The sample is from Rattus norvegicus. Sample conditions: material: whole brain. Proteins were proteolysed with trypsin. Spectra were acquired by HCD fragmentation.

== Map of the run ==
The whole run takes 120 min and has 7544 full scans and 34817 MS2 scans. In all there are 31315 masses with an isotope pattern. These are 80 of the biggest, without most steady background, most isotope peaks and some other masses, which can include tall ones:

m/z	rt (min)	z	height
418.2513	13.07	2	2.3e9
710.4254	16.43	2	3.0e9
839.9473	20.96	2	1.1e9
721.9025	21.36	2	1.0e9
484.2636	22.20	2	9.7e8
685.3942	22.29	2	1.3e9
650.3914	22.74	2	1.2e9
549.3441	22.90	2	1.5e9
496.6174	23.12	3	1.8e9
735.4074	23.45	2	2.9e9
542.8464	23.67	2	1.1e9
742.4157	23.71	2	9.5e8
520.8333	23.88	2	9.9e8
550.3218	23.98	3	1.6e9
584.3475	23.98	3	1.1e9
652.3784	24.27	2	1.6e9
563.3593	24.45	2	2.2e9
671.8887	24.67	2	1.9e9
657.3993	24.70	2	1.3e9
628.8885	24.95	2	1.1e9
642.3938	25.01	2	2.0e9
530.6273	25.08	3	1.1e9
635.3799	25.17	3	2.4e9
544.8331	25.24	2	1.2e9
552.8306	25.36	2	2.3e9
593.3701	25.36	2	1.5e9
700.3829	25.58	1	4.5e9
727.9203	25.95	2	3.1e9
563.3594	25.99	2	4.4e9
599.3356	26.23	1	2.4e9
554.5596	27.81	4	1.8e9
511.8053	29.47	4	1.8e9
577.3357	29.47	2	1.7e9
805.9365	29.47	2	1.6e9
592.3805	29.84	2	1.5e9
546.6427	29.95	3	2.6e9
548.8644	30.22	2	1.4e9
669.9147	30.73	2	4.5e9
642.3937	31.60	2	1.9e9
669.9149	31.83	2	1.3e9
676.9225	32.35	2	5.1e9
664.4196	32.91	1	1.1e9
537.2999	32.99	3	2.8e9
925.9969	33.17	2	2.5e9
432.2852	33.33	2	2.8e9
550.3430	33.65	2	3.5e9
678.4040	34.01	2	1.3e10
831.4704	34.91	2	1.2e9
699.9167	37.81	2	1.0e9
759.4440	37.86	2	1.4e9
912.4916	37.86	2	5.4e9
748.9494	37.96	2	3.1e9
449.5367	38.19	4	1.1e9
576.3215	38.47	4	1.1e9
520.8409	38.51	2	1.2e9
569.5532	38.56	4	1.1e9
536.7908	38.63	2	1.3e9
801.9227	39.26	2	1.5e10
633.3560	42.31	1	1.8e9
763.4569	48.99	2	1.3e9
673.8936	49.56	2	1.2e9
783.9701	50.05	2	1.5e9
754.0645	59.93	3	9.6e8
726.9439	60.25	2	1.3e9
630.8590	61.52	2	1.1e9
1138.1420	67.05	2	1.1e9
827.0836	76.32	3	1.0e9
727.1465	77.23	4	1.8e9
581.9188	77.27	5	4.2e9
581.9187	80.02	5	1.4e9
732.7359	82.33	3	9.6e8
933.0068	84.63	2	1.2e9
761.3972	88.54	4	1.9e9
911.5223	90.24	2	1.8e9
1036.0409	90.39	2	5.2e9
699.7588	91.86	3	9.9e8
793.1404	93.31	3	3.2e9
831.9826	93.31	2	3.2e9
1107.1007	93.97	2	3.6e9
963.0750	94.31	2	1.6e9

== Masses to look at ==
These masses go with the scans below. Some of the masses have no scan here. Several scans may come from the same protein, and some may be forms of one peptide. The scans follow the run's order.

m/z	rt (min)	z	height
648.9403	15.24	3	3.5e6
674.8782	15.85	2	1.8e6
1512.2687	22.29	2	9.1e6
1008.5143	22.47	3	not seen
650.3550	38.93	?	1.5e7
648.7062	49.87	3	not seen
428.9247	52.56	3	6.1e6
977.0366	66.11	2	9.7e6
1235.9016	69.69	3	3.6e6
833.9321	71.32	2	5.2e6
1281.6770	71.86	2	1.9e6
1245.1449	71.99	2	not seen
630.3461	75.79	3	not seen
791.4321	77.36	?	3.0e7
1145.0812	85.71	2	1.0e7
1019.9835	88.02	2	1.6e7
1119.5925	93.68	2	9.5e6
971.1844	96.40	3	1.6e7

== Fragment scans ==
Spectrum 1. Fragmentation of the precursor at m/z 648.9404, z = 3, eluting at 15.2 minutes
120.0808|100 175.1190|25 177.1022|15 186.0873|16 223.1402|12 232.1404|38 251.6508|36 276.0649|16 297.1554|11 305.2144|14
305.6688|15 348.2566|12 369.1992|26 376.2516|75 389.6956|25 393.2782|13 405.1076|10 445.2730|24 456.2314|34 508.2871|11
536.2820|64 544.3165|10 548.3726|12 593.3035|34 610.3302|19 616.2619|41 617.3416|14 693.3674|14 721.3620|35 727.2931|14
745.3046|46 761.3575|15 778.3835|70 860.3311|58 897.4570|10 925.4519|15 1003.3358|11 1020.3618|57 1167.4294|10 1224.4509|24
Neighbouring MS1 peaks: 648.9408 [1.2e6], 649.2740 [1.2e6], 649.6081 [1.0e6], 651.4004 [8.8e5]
Matches:
1. (+304.21)-AC(+57.02)GQGFC(+57.02)DEC(+57.02)SHGR 0.99
From: Zinc finger FYVE domain-containing protein 1 (Zfyve1, D4A3T4)
Fragment annotation: 120.0808 = imm(F), 175.1190 = y1, 186.0873 = int(GQ), 232.1404 = y2, 276.0649 = int(C(+57.02)D), 305.2144 = intact tag, 348.2566 = a1, 369.1992 = y3, 376.2516 = b1, 405.1076 = int(C(+57.02)DE), 456.2314 = y4, 508.2871 = a2, 536.2820 = b2, 593.3035 = b3, 616.2619 = y5, 693.3674 = a4, 721.3620 = b4, 727.2931 = y6-H2O, 745.3046 = y6, 761.3575 = b5-NH3, 778.3835 = b5, 860.3311 = y7, 897.4570 = a6, 925.4519 = b6, 1003.3358 = y8-NH3, 1020.3618 = y8, 1167.4294 = y9, 1224.4509 = y10

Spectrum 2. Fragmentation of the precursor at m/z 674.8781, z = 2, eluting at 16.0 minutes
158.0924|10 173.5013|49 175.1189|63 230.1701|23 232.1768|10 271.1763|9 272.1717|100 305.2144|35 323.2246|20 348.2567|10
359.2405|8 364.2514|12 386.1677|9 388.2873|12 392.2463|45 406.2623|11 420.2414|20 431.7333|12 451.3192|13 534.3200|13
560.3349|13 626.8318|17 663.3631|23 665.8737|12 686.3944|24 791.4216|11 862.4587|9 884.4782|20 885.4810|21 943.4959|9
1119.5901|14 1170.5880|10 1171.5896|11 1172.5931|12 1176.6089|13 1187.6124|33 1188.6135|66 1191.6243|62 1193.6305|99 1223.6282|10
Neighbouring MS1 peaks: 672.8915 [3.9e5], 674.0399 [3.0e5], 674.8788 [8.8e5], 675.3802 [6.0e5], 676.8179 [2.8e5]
Matches:
1. (+304.21)-TQEQAQALR 0.95
From: Atrial natriuretic peptide receptor 2 (Npr2, P16067)
Fragment annotation: 158.0924 = y1-NH3, 175.1189 = y1, 271.1763 = y2-NH3, 305.2144 = intact tag, 359.2405 = y3, 386.1677 = int(QEQ), 406.2623 = b1, 534.3200 = b2, 663.3631 = b3, 665.8737 = p-H2O++, 686.3944 = y6, 791.4216 = b4, 862.4587 = b5, 943.4959 = y8

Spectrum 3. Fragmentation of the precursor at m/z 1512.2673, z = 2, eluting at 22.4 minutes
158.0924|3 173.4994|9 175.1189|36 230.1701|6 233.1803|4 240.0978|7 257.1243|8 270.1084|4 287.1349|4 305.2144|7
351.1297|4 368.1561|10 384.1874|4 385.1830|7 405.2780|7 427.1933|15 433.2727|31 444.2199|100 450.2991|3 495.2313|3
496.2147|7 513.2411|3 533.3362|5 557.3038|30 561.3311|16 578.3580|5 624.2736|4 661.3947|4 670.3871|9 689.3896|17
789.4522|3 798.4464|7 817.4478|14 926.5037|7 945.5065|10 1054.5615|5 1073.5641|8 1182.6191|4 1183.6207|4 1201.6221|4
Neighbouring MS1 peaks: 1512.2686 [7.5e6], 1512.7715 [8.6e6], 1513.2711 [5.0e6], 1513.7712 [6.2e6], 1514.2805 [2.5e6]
Matches:
1. (+304.21)-QQQQQQQQQQQQQQQQILPGDR 0.99
From: non-specific serine/threonine protein kinase (Mink1, A0A0G2JV77)
Fragment annotation: 158.0924 = y1-NH3, 175.1189 = y1, 257.1243 = int(QQ), 270.1084 = int(PGD), 305.2144 = intact tag, 385.1830 = int(QQQ), 405.2780 = a1, 427.1933 = y4-NH3, 433.2727 = b1, 444.2199 = y4, 513.2411 = int(QQQQ), 533.3362 = a2, 557.3038 = y5, 561.3311 = b2, 661.3947 = a3, 670.3871 = y6, 689.3896 = b3, 789.4522 = a4, 798.4464 = y7, 817.4478 = b4, 926.5037 = y8, 945.5065 = b5, 1054.5615 = y9, 1073.5641 = b6, 1182.6191 = y10, 1183.6207 = b7-H2O, 1201.6221 = b7

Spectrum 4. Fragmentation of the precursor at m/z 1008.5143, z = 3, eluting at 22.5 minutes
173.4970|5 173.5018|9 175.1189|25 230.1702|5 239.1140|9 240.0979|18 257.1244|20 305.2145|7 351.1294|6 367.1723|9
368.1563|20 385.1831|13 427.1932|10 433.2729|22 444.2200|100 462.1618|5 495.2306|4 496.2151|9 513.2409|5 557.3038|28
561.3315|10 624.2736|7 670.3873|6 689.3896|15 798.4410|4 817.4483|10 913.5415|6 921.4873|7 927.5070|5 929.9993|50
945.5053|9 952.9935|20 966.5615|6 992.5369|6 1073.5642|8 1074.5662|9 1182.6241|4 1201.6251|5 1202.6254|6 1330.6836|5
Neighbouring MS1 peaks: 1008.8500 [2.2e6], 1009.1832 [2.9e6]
The same neutral mass as scan 3, at another charge and at about the same time. Shared peaks include scan 3's b6, b7, y1, y4, y5, y6, y7 and y10.
Matches:
1. (+304.21)-QQQQQQQQQQQQQQQQILPGDR 0.99
From: non-specific serine/threonine protein kinase (Mink1, A0A0G2JV77)
Fragment annotation: 175.1189 = y1, 257.1244 = int(QQ), 305.2145 = intact tag, 385.1831 = int(QQQ), 427.1932 = y4-NH3, 433.2729 = b1, 444.2200 = y4, 513.2409 = int(QQQQ), 557.3038 = y5, 561.3315 = b2, 670.3873 = y6, 689.3896 = b3, 798.4410 = y7, 817.4483 = b4, 945.5053 = b5, 1073.5642 = b6, 1074.5662 = b6 iso1, 1182.6241 = y10, 1201.6251 = b7, 1202.6254 = b7 iso1

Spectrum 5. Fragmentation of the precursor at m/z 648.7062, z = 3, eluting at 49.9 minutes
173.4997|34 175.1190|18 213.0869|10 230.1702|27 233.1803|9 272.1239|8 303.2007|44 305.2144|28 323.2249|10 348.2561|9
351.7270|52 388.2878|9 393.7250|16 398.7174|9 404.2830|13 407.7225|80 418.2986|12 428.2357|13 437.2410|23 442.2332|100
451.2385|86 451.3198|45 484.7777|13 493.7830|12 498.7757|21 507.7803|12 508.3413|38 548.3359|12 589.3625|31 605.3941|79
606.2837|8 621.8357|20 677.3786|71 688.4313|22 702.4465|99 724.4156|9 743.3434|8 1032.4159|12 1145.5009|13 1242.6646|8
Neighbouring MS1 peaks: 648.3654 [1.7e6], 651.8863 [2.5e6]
Matches:
1. (+304.21)-VGSEHSLLDPPGK(+304.21) 0.99
From: Erbin (Erbin, A0A8I6AE43)
Fragment annotation: 213.0869 = int(DP), 303.2007 = y3++, 305.2144 = intact tag, 351.7270 = y4++, 398.7174 = b5-H2O++, 404.2830 = b1, 407.7225 = b5++, 442.2332 = b6-H2O++, 451.2385 = b6++, 451.3198 = y1, 498.7757 = b7-H2O++, 507.7803 = b7++, 508.3413 = y2, 548.3359 = b3, 605.3941 = y3, 621.8357 = b9++, 677.3786 = b4, 702.4465 = y4, 1242.6646 = b9
Likely also present: (+304.21)-GINVILC(+57.02)EHSNTER (3+), giving 175.1190 = y1, 589.3625 = b3, 606.2837 = y5, 688.4313 = b4, 743.3434 = y6, 1032.4159 = y8, 1145.5009 = y9

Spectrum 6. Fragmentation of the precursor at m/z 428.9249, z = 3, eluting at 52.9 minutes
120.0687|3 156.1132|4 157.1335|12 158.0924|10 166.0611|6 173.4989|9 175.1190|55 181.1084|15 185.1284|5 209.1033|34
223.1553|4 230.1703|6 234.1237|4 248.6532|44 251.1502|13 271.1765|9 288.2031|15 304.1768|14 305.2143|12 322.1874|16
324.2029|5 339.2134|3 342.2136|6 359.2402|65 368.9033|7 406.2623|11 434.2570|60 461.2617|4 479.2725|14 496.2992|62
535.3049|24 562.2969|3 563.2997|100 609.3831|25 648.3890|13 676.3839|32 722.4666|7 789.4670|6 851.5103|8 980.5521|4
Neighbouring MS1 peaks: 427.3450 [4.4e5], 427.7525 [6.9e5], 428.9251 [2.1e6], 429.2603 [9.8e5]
Matches:
1. (+304.21)-EELLHALR 0.99
From: Exonuclease 3'-5' domain-containing protein 2 (Exd2, B2GUW4)
Fragment annotation: 157.1335 = int(AL-CO), 158.0924 = y1-NH3, 175.1190 = y1, 181.1084 = int(HA-CO), 185.1284 = int(AL), 209.1033 = int(HA), 223.1553 = int(LH-CO), 248.6532 = y4++, 251.1502 = int(LH), 271.1765 = y2-NH3, 288.2031 = y2, 305.2143 = intact tag, 322.1874 = int(LHA), 342.2136 = y3-NH3, 359.2402 = y3, 406.2623 = a1, 434.2570 = b1, 479.2725 = y4-NH3, 496.2992 = y4, 535.3049 = a2, 563.2997 = b2, 609.3831 = y5, 648.3890 = a3, 676.3839 = b3, 722.4666 = y6, 789.4670 = b4, 851.5103 = y7

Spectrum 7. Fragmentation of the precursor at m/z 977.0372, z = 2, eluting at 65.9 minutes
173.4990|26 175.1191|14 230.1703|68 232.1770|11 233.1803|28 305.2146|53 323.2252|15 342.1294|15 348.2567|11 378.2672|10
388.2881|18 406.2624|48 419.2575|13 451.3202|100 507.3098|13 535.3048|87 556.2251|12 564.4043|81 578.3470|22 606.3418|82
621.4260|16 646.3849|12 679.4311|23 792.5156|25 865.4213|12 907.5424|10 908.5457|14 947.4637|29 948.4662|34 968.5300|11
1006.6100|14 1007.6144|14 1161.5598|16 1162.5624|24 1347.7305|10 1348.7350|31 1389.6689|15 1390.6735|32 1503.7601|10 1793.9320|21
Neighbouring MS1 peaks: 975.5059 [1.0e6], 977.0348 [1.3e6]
Matches:
1. (+304.21)-TEAPEDVDLDLK(+304.21) 0.99
From: LIM domain and actin-binding protein 1 (Lima1, F1LR10)
Fragment annotation: 305.2146 = intact tag, 342.1294 = int(PED), 378.2672 = a1, 406.2624 = b1, 451.3202 = y1, 507.3098 = a2, 535.3048 = b2, 556.2251 = int(PEDVD), 564.4043 = y2, 578.3470 = a3, 606.3418 = b3, 679.4311 = y3, 792.5156 = y4, 907.5424 = y5, 947.4637 = b6, 948.4662 = b6 iso1, 968.5300 = p-NH3++, 1006.6100 = y6, 1007.6144 = y6 iso1, 1161.5598 = b8, 1347.7305 = y9, 1389.6689 = b10

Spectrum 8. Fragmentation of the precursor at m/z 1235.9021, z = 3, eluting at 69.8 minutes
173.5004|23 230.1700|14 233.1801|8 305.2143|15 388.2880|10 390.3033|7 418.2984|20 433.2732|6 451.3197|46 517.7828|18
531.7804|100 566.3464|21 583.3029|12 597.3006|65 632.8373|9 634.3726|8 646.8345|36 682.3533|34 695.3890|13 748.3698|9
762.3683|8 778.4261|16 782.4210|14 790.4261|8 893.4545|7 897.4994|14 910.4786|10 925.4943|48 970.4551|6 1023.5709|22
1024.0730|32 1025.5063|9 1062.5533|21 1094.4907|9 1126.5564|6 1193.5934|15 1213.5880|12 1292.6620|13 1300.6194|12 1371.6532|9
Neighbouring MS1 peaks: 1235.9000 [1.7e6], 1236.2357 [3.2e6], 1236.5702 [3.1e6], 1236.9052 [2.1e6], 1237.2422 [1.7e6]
Matches:
1. (+304.21)-LSESGFHMVAC(+57.02)SSTGTC(+57.02)AFASSTDQSEDK(+304.21) 0.99
From: Potassium channel tetramerization domain containing 12 (Kctd12, A0A8I5Y7I2)
Fragment annotation: 305.2143 = intact tag, 390.3033 = a1, 418.2984 = b1, 451.3197 = y1, 531.7804 = b7++, 566.3464 = y2, 597.3006 = b8++, 634.3726 = b3, 646.8345 = b9++, 682.3533 = b10++, 695.3890 = y3, 762.3683 = b11++, 778.4261 = b5, 782.4210 = y4, 893.4545 = y5-NH3, 897.4994 = a6, 910.4786 = y5, 925.4943 = b6, 1025.5063 = y6, 1062.5533 = b7, 1094.4907 = b18++, 1126.5564 = y7, 1193.5934 = b8, 1213.5880 = y8, 1292.6620 = b9, 1300.6194 = y9, 1371.6532 = y10

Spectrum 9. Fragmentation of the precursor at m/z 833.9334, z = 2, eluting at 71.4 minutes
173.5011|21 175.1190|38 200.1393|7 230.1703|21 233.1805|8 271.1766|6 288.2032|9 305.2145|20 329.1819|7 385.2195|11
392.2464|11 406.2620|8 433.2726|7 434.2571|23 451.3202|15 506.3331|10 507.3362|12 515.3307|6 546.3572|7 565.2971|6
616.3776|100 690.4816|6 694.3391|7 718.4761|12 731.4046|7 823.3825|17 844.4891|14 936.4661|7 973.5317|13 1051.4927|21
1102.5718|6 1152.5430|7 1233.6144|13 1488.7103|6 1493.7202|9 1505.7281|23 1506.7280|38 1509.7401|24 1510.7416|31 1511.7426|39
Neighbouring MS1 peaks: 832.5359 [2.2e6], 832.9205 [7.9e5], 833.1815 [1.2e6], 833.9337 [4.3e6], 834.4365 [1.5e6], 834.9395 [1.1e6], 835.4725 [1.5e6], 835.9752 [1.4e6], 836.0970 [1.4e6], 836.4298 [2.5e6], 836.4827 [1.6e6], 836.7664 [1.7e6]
Matches:
1. (+304.21)-EMEELDTLNIR 0.99
From: DDB1- and CUL4-associated factor 6 (Dcaf6, A0A8I5ZQH9)
Fragment annotation: 175.1190 = y1, 271.1766 = y2-NH3, 288.2032 = y2, 305.2145 = intact tag, 329.1819 = int(TLN), 385.2195 = y3-NH3, 406.2620 = a1, 434.2571 = b1, 515.3307 = y4, 565.2971 = b2, 616.3776 = y5, 694.3391 = b3, 731.4046 = y6, 823.3825 = b4, 844.4891 = y7, 936.4661 = b5, 973.5317 = y8, 1051.4927 = b6, 1102.5718 = y9, 1152.5430 = b7, 1233.6144 = y10

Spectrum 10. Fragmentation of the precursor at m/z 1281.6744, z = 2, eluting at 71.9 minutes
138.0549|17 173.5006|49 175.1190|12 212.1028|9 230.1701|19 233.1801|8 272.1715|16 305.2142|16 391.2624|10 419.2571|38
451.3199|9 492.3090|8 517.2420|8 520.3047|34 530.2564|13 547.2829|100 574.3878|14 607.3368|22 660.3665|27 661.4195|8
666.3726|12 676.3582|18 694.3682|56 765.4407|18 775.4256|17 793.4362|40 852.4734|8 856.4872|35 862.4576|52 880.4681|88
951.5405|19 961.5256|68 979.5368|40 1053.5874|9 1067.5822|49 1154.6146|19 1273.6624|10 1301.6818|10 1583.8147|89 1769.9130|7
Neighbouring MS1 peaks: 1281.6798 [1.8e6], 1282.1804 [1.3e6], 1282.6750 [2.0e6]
Matches:
1. (+304.21)-NTSSVSVPANFSPNPVLPSTSR 0.99
From: Protein phosphatase 4, regulatory subunit 4 (Ppp4r4, A0A8I6ADF5)
Fragment annotation: 175.1190 = y1, 212.1028 = int(PN), 305.2142 = intact tag, 391.2624 = a1, 419.2571 = b1, 492.3090 = a2, 517.2420 = int(PANFS), 520.3047 = b2, 530.2564 = y5-NH3, 547.2829 = y5, 607.3368 = b3, 660.3665 = y6, 666.3726 = a4, 676.3582 = b4-H2O, 694.3682 = b4, 765.4407 = a5, 775.4256 = b5-H2O, 793.4362 = b5, 852.4734 = a6, 856.4872 = y8, 862.4576 = b6-H2O, 880.4681 = b6, 951.5405 = a7, 961.5256 = b7-H2O, 979.5368 = b7, 1067.5822 = y10, 1154.6146 = y11, 1301.6818 = y12, 1583.8147 = y15, 1769.9130 = y17

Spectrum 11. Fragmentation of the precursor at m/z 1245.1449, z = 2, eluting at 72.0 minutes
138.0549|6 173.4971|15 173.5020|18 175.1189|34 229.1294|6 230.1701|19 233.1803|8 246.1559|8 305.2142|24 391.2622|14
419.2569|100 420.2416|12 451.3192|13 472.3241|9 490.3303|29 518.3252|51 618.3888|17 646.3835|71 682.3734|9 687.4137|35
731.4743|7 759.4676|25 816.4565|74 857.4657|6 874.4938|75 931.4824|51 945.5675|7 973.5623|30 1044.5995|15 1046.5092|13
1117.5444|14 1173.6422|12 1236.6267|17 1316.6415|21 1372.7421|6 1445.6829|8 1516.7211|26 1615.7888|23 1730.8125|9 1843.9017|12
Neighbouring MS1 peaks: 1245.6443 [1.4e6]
Matches:
1. (+304.21)-NVQLDVAEAQADDEGGTLIAR 0.99
From: Zinc finger FYVE domain-containing protein 1 (Zfyve1, D4A3T4)
Fragment annotation: 175.1189 = y1, 229.1294 = y2-NH3, 246.1559 = y2, 305.2142 = intact tag, 391.2622 = a1, 419.2569 = b1, 472.3241 = y4, 490.3303 = a2, 518.3252 = b2, 618.3888 = a3, 646.3835 = b3, 687.4137 = y7, 731.4743 = a4, 759.4676 = b4, 816.4565 = y8, 857.4657 = b5-NH3, 874.4938 = b5, 931.4824 = y9, 945.5675 = a6, 973.5623 = b6, 1044.5995 = b7, 1046.5092 = y10, 1117.5444 = y11, 1173.6422 = b8, 1236.6267 = p-NH3++, 1316.6415 = y13, 1372.7421 = b10, 1445.6829 = y14, 1516.7211 = y15, 1615.7888 = y16, 1730.8125 = y17, 1843.9017 = y18

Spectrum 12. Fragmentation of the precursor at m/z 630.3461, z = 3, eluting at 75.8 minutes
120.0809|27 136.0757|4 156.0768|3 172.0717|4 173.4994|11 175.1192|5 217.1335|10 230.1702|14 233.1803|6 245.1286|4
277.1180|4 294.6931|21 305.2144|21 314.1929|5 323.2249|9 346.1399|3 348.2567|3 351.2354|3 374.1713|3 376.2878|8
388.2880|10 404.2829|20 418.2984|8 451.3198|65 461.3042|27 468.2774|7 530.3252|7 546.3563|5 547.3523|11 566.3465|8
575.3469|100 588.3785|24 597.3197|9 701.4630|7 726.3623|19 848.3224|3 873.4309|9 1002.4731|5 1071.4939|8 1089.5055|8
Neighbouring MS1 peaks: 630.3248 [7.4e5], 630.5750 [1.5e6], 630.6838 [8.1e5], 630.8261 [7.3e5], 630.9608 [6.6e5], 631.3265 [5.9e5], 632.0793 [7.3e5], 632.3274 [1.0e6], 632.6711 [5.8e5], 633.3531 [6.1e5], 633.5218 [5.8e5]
Matches:
1. (+304.21)-YEEFESVLHK(+304.21) 0.99
From: NALCN channel auxiliary factor 1 (Nalf1, A0A8I5ZWL6)
Fragment annotation: 120.0809 = imm(F), 136.0757 = imm(Y), 277.1180 = int(EF), 294.6931 = y2++, 305.2144 = intact tag, 351.2354 = y3++, 451.3198 = y1, 468.2774 = b1, 588.3785 = y2, 597.3197 = b2, 701.4630 = y3, 726.3623 = b3, 873.4309 = b4, 1002.4731 = b5, 1071.4939 = b6-H2O, 1089.5055 = b6

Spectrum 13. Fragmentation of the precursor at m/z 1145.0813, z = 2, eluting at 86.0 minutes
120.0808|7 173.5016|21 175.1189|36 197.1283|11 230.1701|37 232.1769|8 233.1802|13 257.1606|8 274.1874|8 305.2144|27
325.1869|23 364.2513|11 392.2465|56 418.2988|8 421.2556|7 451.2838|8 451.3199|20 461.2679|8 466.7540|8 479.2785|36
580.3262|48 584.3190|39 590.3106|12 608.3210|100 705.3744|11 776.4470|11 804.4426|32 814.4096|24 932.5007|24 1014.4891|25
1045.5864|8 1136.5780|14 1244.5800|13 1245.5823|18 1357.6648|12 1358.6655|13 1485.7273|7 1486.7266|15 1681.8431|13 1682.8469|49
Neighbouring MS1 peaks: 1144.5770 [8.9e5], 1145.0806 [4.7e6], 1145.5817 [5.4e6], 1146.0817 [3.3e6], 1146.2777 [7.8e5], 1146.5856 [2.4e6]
Matches:
1. (+304.21)-SSEPVQLTEAETEYFVR 0.99
From: Coatomer subunit gamma (Copg2, A0ABK0L4I3)
Fragment annotation: 120.0808 = imm(F), 175.1189 = y1, 197.1283 = int(PV), 257.1606 = y2-NH3, 274.1874 = y2, 305.2144 = intact tag, 325.1869 = int(PVQ), 364.2513 = a1, 392.2465 = b1, 421.2556 = y3, 451.2838 = a2, 461.2679 = b2-H2O, 479.2785 = b2, 580.3262 = a3, 584.3190 = y4, 590.3106 = b3-H2O, 608.3210 = b3, 705.3744 = b4, 776.4470 = a5, 804.4426 = b5, 814.4096 = y6, 932.5007 = b6, 1014.4891 = y8, 1045.5864 = b7, 1136.5780 = p-NH3++, 1244.5800 = y10, 1245.5823 = y10 iso1, 1357.6648 = y11, 1358.6655 = y11 iso1, 1485.7273 = y12, 1681.8431 = y14

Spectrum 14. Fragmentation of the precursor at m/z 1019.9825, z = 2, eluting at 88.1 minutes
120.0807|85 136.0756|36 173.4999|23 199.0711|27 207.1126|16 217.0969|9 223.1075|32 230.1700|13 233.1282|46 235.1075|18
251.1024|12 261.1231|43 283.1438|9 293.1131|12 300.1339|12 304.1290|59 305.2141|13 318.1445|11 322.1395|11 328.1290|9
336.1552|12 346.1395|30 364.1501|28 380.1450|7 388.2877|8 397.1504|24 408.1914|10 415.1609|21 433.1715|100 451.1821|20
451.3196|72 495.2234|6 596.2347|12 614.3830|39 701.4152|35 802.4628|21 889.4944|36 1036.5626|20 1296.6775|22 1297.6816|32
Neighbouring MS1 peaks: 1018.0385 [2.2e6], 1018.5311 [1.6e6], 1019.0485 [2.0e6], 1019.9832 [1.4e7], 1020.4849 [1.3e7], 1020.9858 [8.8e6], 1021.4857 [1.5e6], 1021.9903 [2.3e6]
Matches:
1. (+42.01)-SSFSYEPYFSTSYK(+304.21) 0.99
From: Neurofilament light polypeptide (Nefl, P19527)
Fragment annotation: 120.0807 = imm(F), 136.0756 = imm(Y), 199.0711 = b2-H2O, 207.1126 = int(SF-CO), 217.0969 = int(SF-H2O), 223.1075 = int(SY-CO), 233.1282 = int(PY-CO), 235.1075 = int(SF), 251.1024 = int(SY), 261.1231 = int(PY), 293.1131 = int(YE), 304.1290 = int(SFS-H2O), 305.2141 = intact tag, 322.1395 = int(SFS), 336.1552 = a3, 346.1395 = b3-H2O, 364.1501 = b3, 380.1450 = int(SYE), 408.1914 = int(PYF), 433.1715 = b4-H2O, 451.1821 = b4, 451.3196 = y1, 495.2234 = int(PYFS), 596.2347 = b5-H2O, 614.3830 = y2, 701.4152 = y3, 802.4628 = y4, 889.4944 = y5, 1036.5626 = y6, 1296.6775 = y8, 1297.6816 = y8 iso1

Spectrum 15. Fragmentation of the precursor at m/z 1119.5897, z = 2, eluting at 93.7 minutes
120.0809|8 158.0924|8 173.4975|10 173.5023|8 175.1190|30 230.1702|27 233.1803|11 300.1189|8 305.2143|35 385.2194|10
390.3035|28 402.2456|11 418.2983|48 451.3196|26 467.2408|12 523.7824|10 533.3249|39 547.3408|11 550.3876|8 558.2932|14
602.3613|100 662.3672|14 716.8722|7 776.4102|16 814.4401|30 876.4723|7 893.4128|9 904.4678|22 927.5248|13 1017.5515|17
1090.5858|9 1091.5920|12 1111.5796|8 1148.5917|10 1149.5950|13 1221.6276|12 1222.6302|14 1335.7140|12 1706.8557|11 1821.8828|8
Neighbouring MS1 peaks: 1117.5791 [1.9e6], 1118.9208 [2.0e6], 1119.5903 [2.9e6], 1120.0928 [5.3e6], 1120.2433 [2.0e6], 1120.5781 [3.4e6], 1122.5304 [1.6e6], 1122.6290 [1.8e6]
Matches:
1. (+304.21)-IDENQLMYLPDSIGGLR 0.99
From: Erbin (Erbin, A0A8I6AE43)
Fragment annotation: 158.0924 = y1-NH3, 175.1190 = y1, 300.1189 = int(PDS), 305.2143 = intact tag, 385.2194 = y4-NH3, 390.3035 = a1, 402.2456 = y4, 418.2983 = b1, 533.3249 = b2, 602.3613 = y6, 662.3672 = b3, 776.4102 = b4, 814.4401 = y8, 876.4723 = a5, 904.4678 = b5, 927.5248 = y9, 1017.5515 = b6, 1090.5858 = y10, 1148.5917 = b7, 1149.5950 = b7 iso1, 1221.6276 = y11, 1222.6302 = y11 iso1

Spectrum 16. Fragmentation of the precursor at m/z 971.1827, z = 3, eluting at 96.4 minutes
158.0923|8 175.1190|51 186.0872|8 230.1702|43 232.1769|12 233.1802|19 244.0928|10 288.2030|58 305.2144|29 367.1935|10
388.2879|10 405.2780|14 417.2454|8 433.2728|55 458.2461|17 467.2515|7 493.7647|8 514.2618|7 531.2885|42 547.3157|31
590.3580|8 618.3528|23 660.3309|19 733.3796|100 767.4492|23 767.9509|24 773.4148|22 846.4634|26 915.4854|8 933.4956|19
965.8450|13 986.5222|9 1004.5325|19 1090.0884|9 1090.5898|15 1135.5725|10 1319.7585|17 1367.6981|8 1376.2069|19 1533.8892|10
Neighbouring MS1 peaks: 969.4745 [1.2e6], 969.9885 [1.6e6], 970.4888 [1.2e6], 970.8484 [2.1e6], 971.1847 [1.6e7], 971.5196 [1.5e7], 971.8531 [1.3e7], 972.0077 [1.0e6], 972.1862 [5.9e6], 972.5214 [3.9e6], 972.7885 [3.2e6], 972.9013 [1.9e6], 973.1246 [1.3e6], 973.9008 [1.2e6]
Matches:
1. (+304.21)-QNADISAMQDTINK(+304.21)LENELR 0.99
From: Neurofilament light polypeptide (Nefl, P19527)
Fragment annotation: 158.0923 = y1-NH3, 175.1190 = y1, 186.0872 = int(NA), 244.0928 = int(QD), 288.2030 = y2, 305.2144 = intact tag, 405.2780 = a1, 417.2454 = y3, 433.2728 = b1, 514.2618 = y4-NH3, 531.2885 = y4, 547.3157 = b2, 590.3580 = a3, 618.3528 = b3, 660.3309 = y5, 733.3796 = b4, 767.4492 = y10++, 767.9509 = y10++ iso1, 773.4148 = y6, 846.4634 = b5, 915.4854 = b6-H2O, 933.4956 = b6, 986.5222 = b7-H2O, 1004.5325 = b7, 1090.0884 = y16++, 1090.5898 = y16++ iso1, 1135.5725 = b8, 1319.7585 = y8, 1533.8892 = y10

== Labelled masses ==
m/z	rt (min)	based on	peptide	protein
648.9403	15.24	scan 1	(+304.21)-AC(+57.02)GQGFC(+57.02)DEC(+57.02)SHGR	Zfyve1
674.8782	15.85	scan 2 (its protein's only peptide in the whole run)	(+304.21)-TQEQAQALR	Npr2 (rests on one peptide)
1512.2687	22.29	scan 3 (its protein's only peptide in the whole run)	(+304.21)-QQQQQQQQQQQQQQQQILPGDR	Mink1 (rests on one peptide)
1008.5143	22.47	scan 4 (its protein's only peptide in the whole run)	(+304.21)-QQQQQQQQQQQQQQQQILPGDR	Mink1 (rests on one peptide)
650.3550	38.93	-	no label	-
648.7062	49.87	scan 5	(+304.21)-VGSEHSLLDPPGK(+304.21)	Erbin
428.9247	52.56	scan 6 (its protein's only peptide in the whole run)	(+304.21)-EELLHALR	Exd2 (rests on one peptide)
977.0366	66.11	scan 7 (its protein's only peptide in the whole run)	(+304.21)-TEAPEDVDLDLK(+304.21)	Lima1 (rests on one peptide)
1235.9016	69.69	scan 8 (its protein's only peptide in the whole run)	(+304.21)-LSESGFHMVAC(+57.02)SSTGTC(+57.02)AFASSTDQSEDK(+304.21)	Kctd12 (rests on one peptide)
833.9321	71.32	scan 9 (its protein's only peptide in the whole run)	(+304.21)-EMEELDTLNIR	Dcaf6 (rests on one peptide)
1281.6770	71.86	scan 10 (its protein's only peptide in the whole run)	(+304.21)-NTSSVSVPANFSPNPVLPSTSR	Ppp4r4 (rests on one peptide)
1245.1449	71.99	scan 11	(+304.21)-NVQLDVAEAQADDEGGTLIAR	Zfyve1
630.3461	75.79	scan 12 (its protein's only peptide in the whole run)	(+304.21)-YEEFESVLHK(+304.21)	Nalf1 (rests on one peptide)
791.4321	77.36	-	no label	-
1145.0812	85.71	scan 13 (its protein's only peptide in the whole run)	(+304.21)-SSEPVQLTEAETEYFVR	Copg2 (rests on one peptide)
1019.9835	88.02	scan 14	(+42.01)-SSFSYEPYFSTSYK(+304.21)	Nefl
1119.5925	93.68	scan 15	(+304.21)-IDENQLMYLPDSIGGLR	Erbin
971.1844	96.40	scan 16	(+304.21)-QNADISAMQDTINK(+304.21)LENELR	Nefl

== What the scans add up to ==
- Scans 1 and 11: 2 peptides of Zinc finger FYVE domain-containing protein 1 (Zfyve1, D4A3T4). These scans cover residues 659-679 and 739-752 of its 777 residues.
- Scans 5 and 15: 2 peptides of Erbin (Erbin, A0A8I6AE43). These scans cover residues 283-299 and 1170-1182 of its 1451 residues.
- Scans 14 and 16: 2 peptides of Neurofilament light polypeptide (Nefl, P19527). These scans cover residues 2-15 and 341-360 of its 542 residues.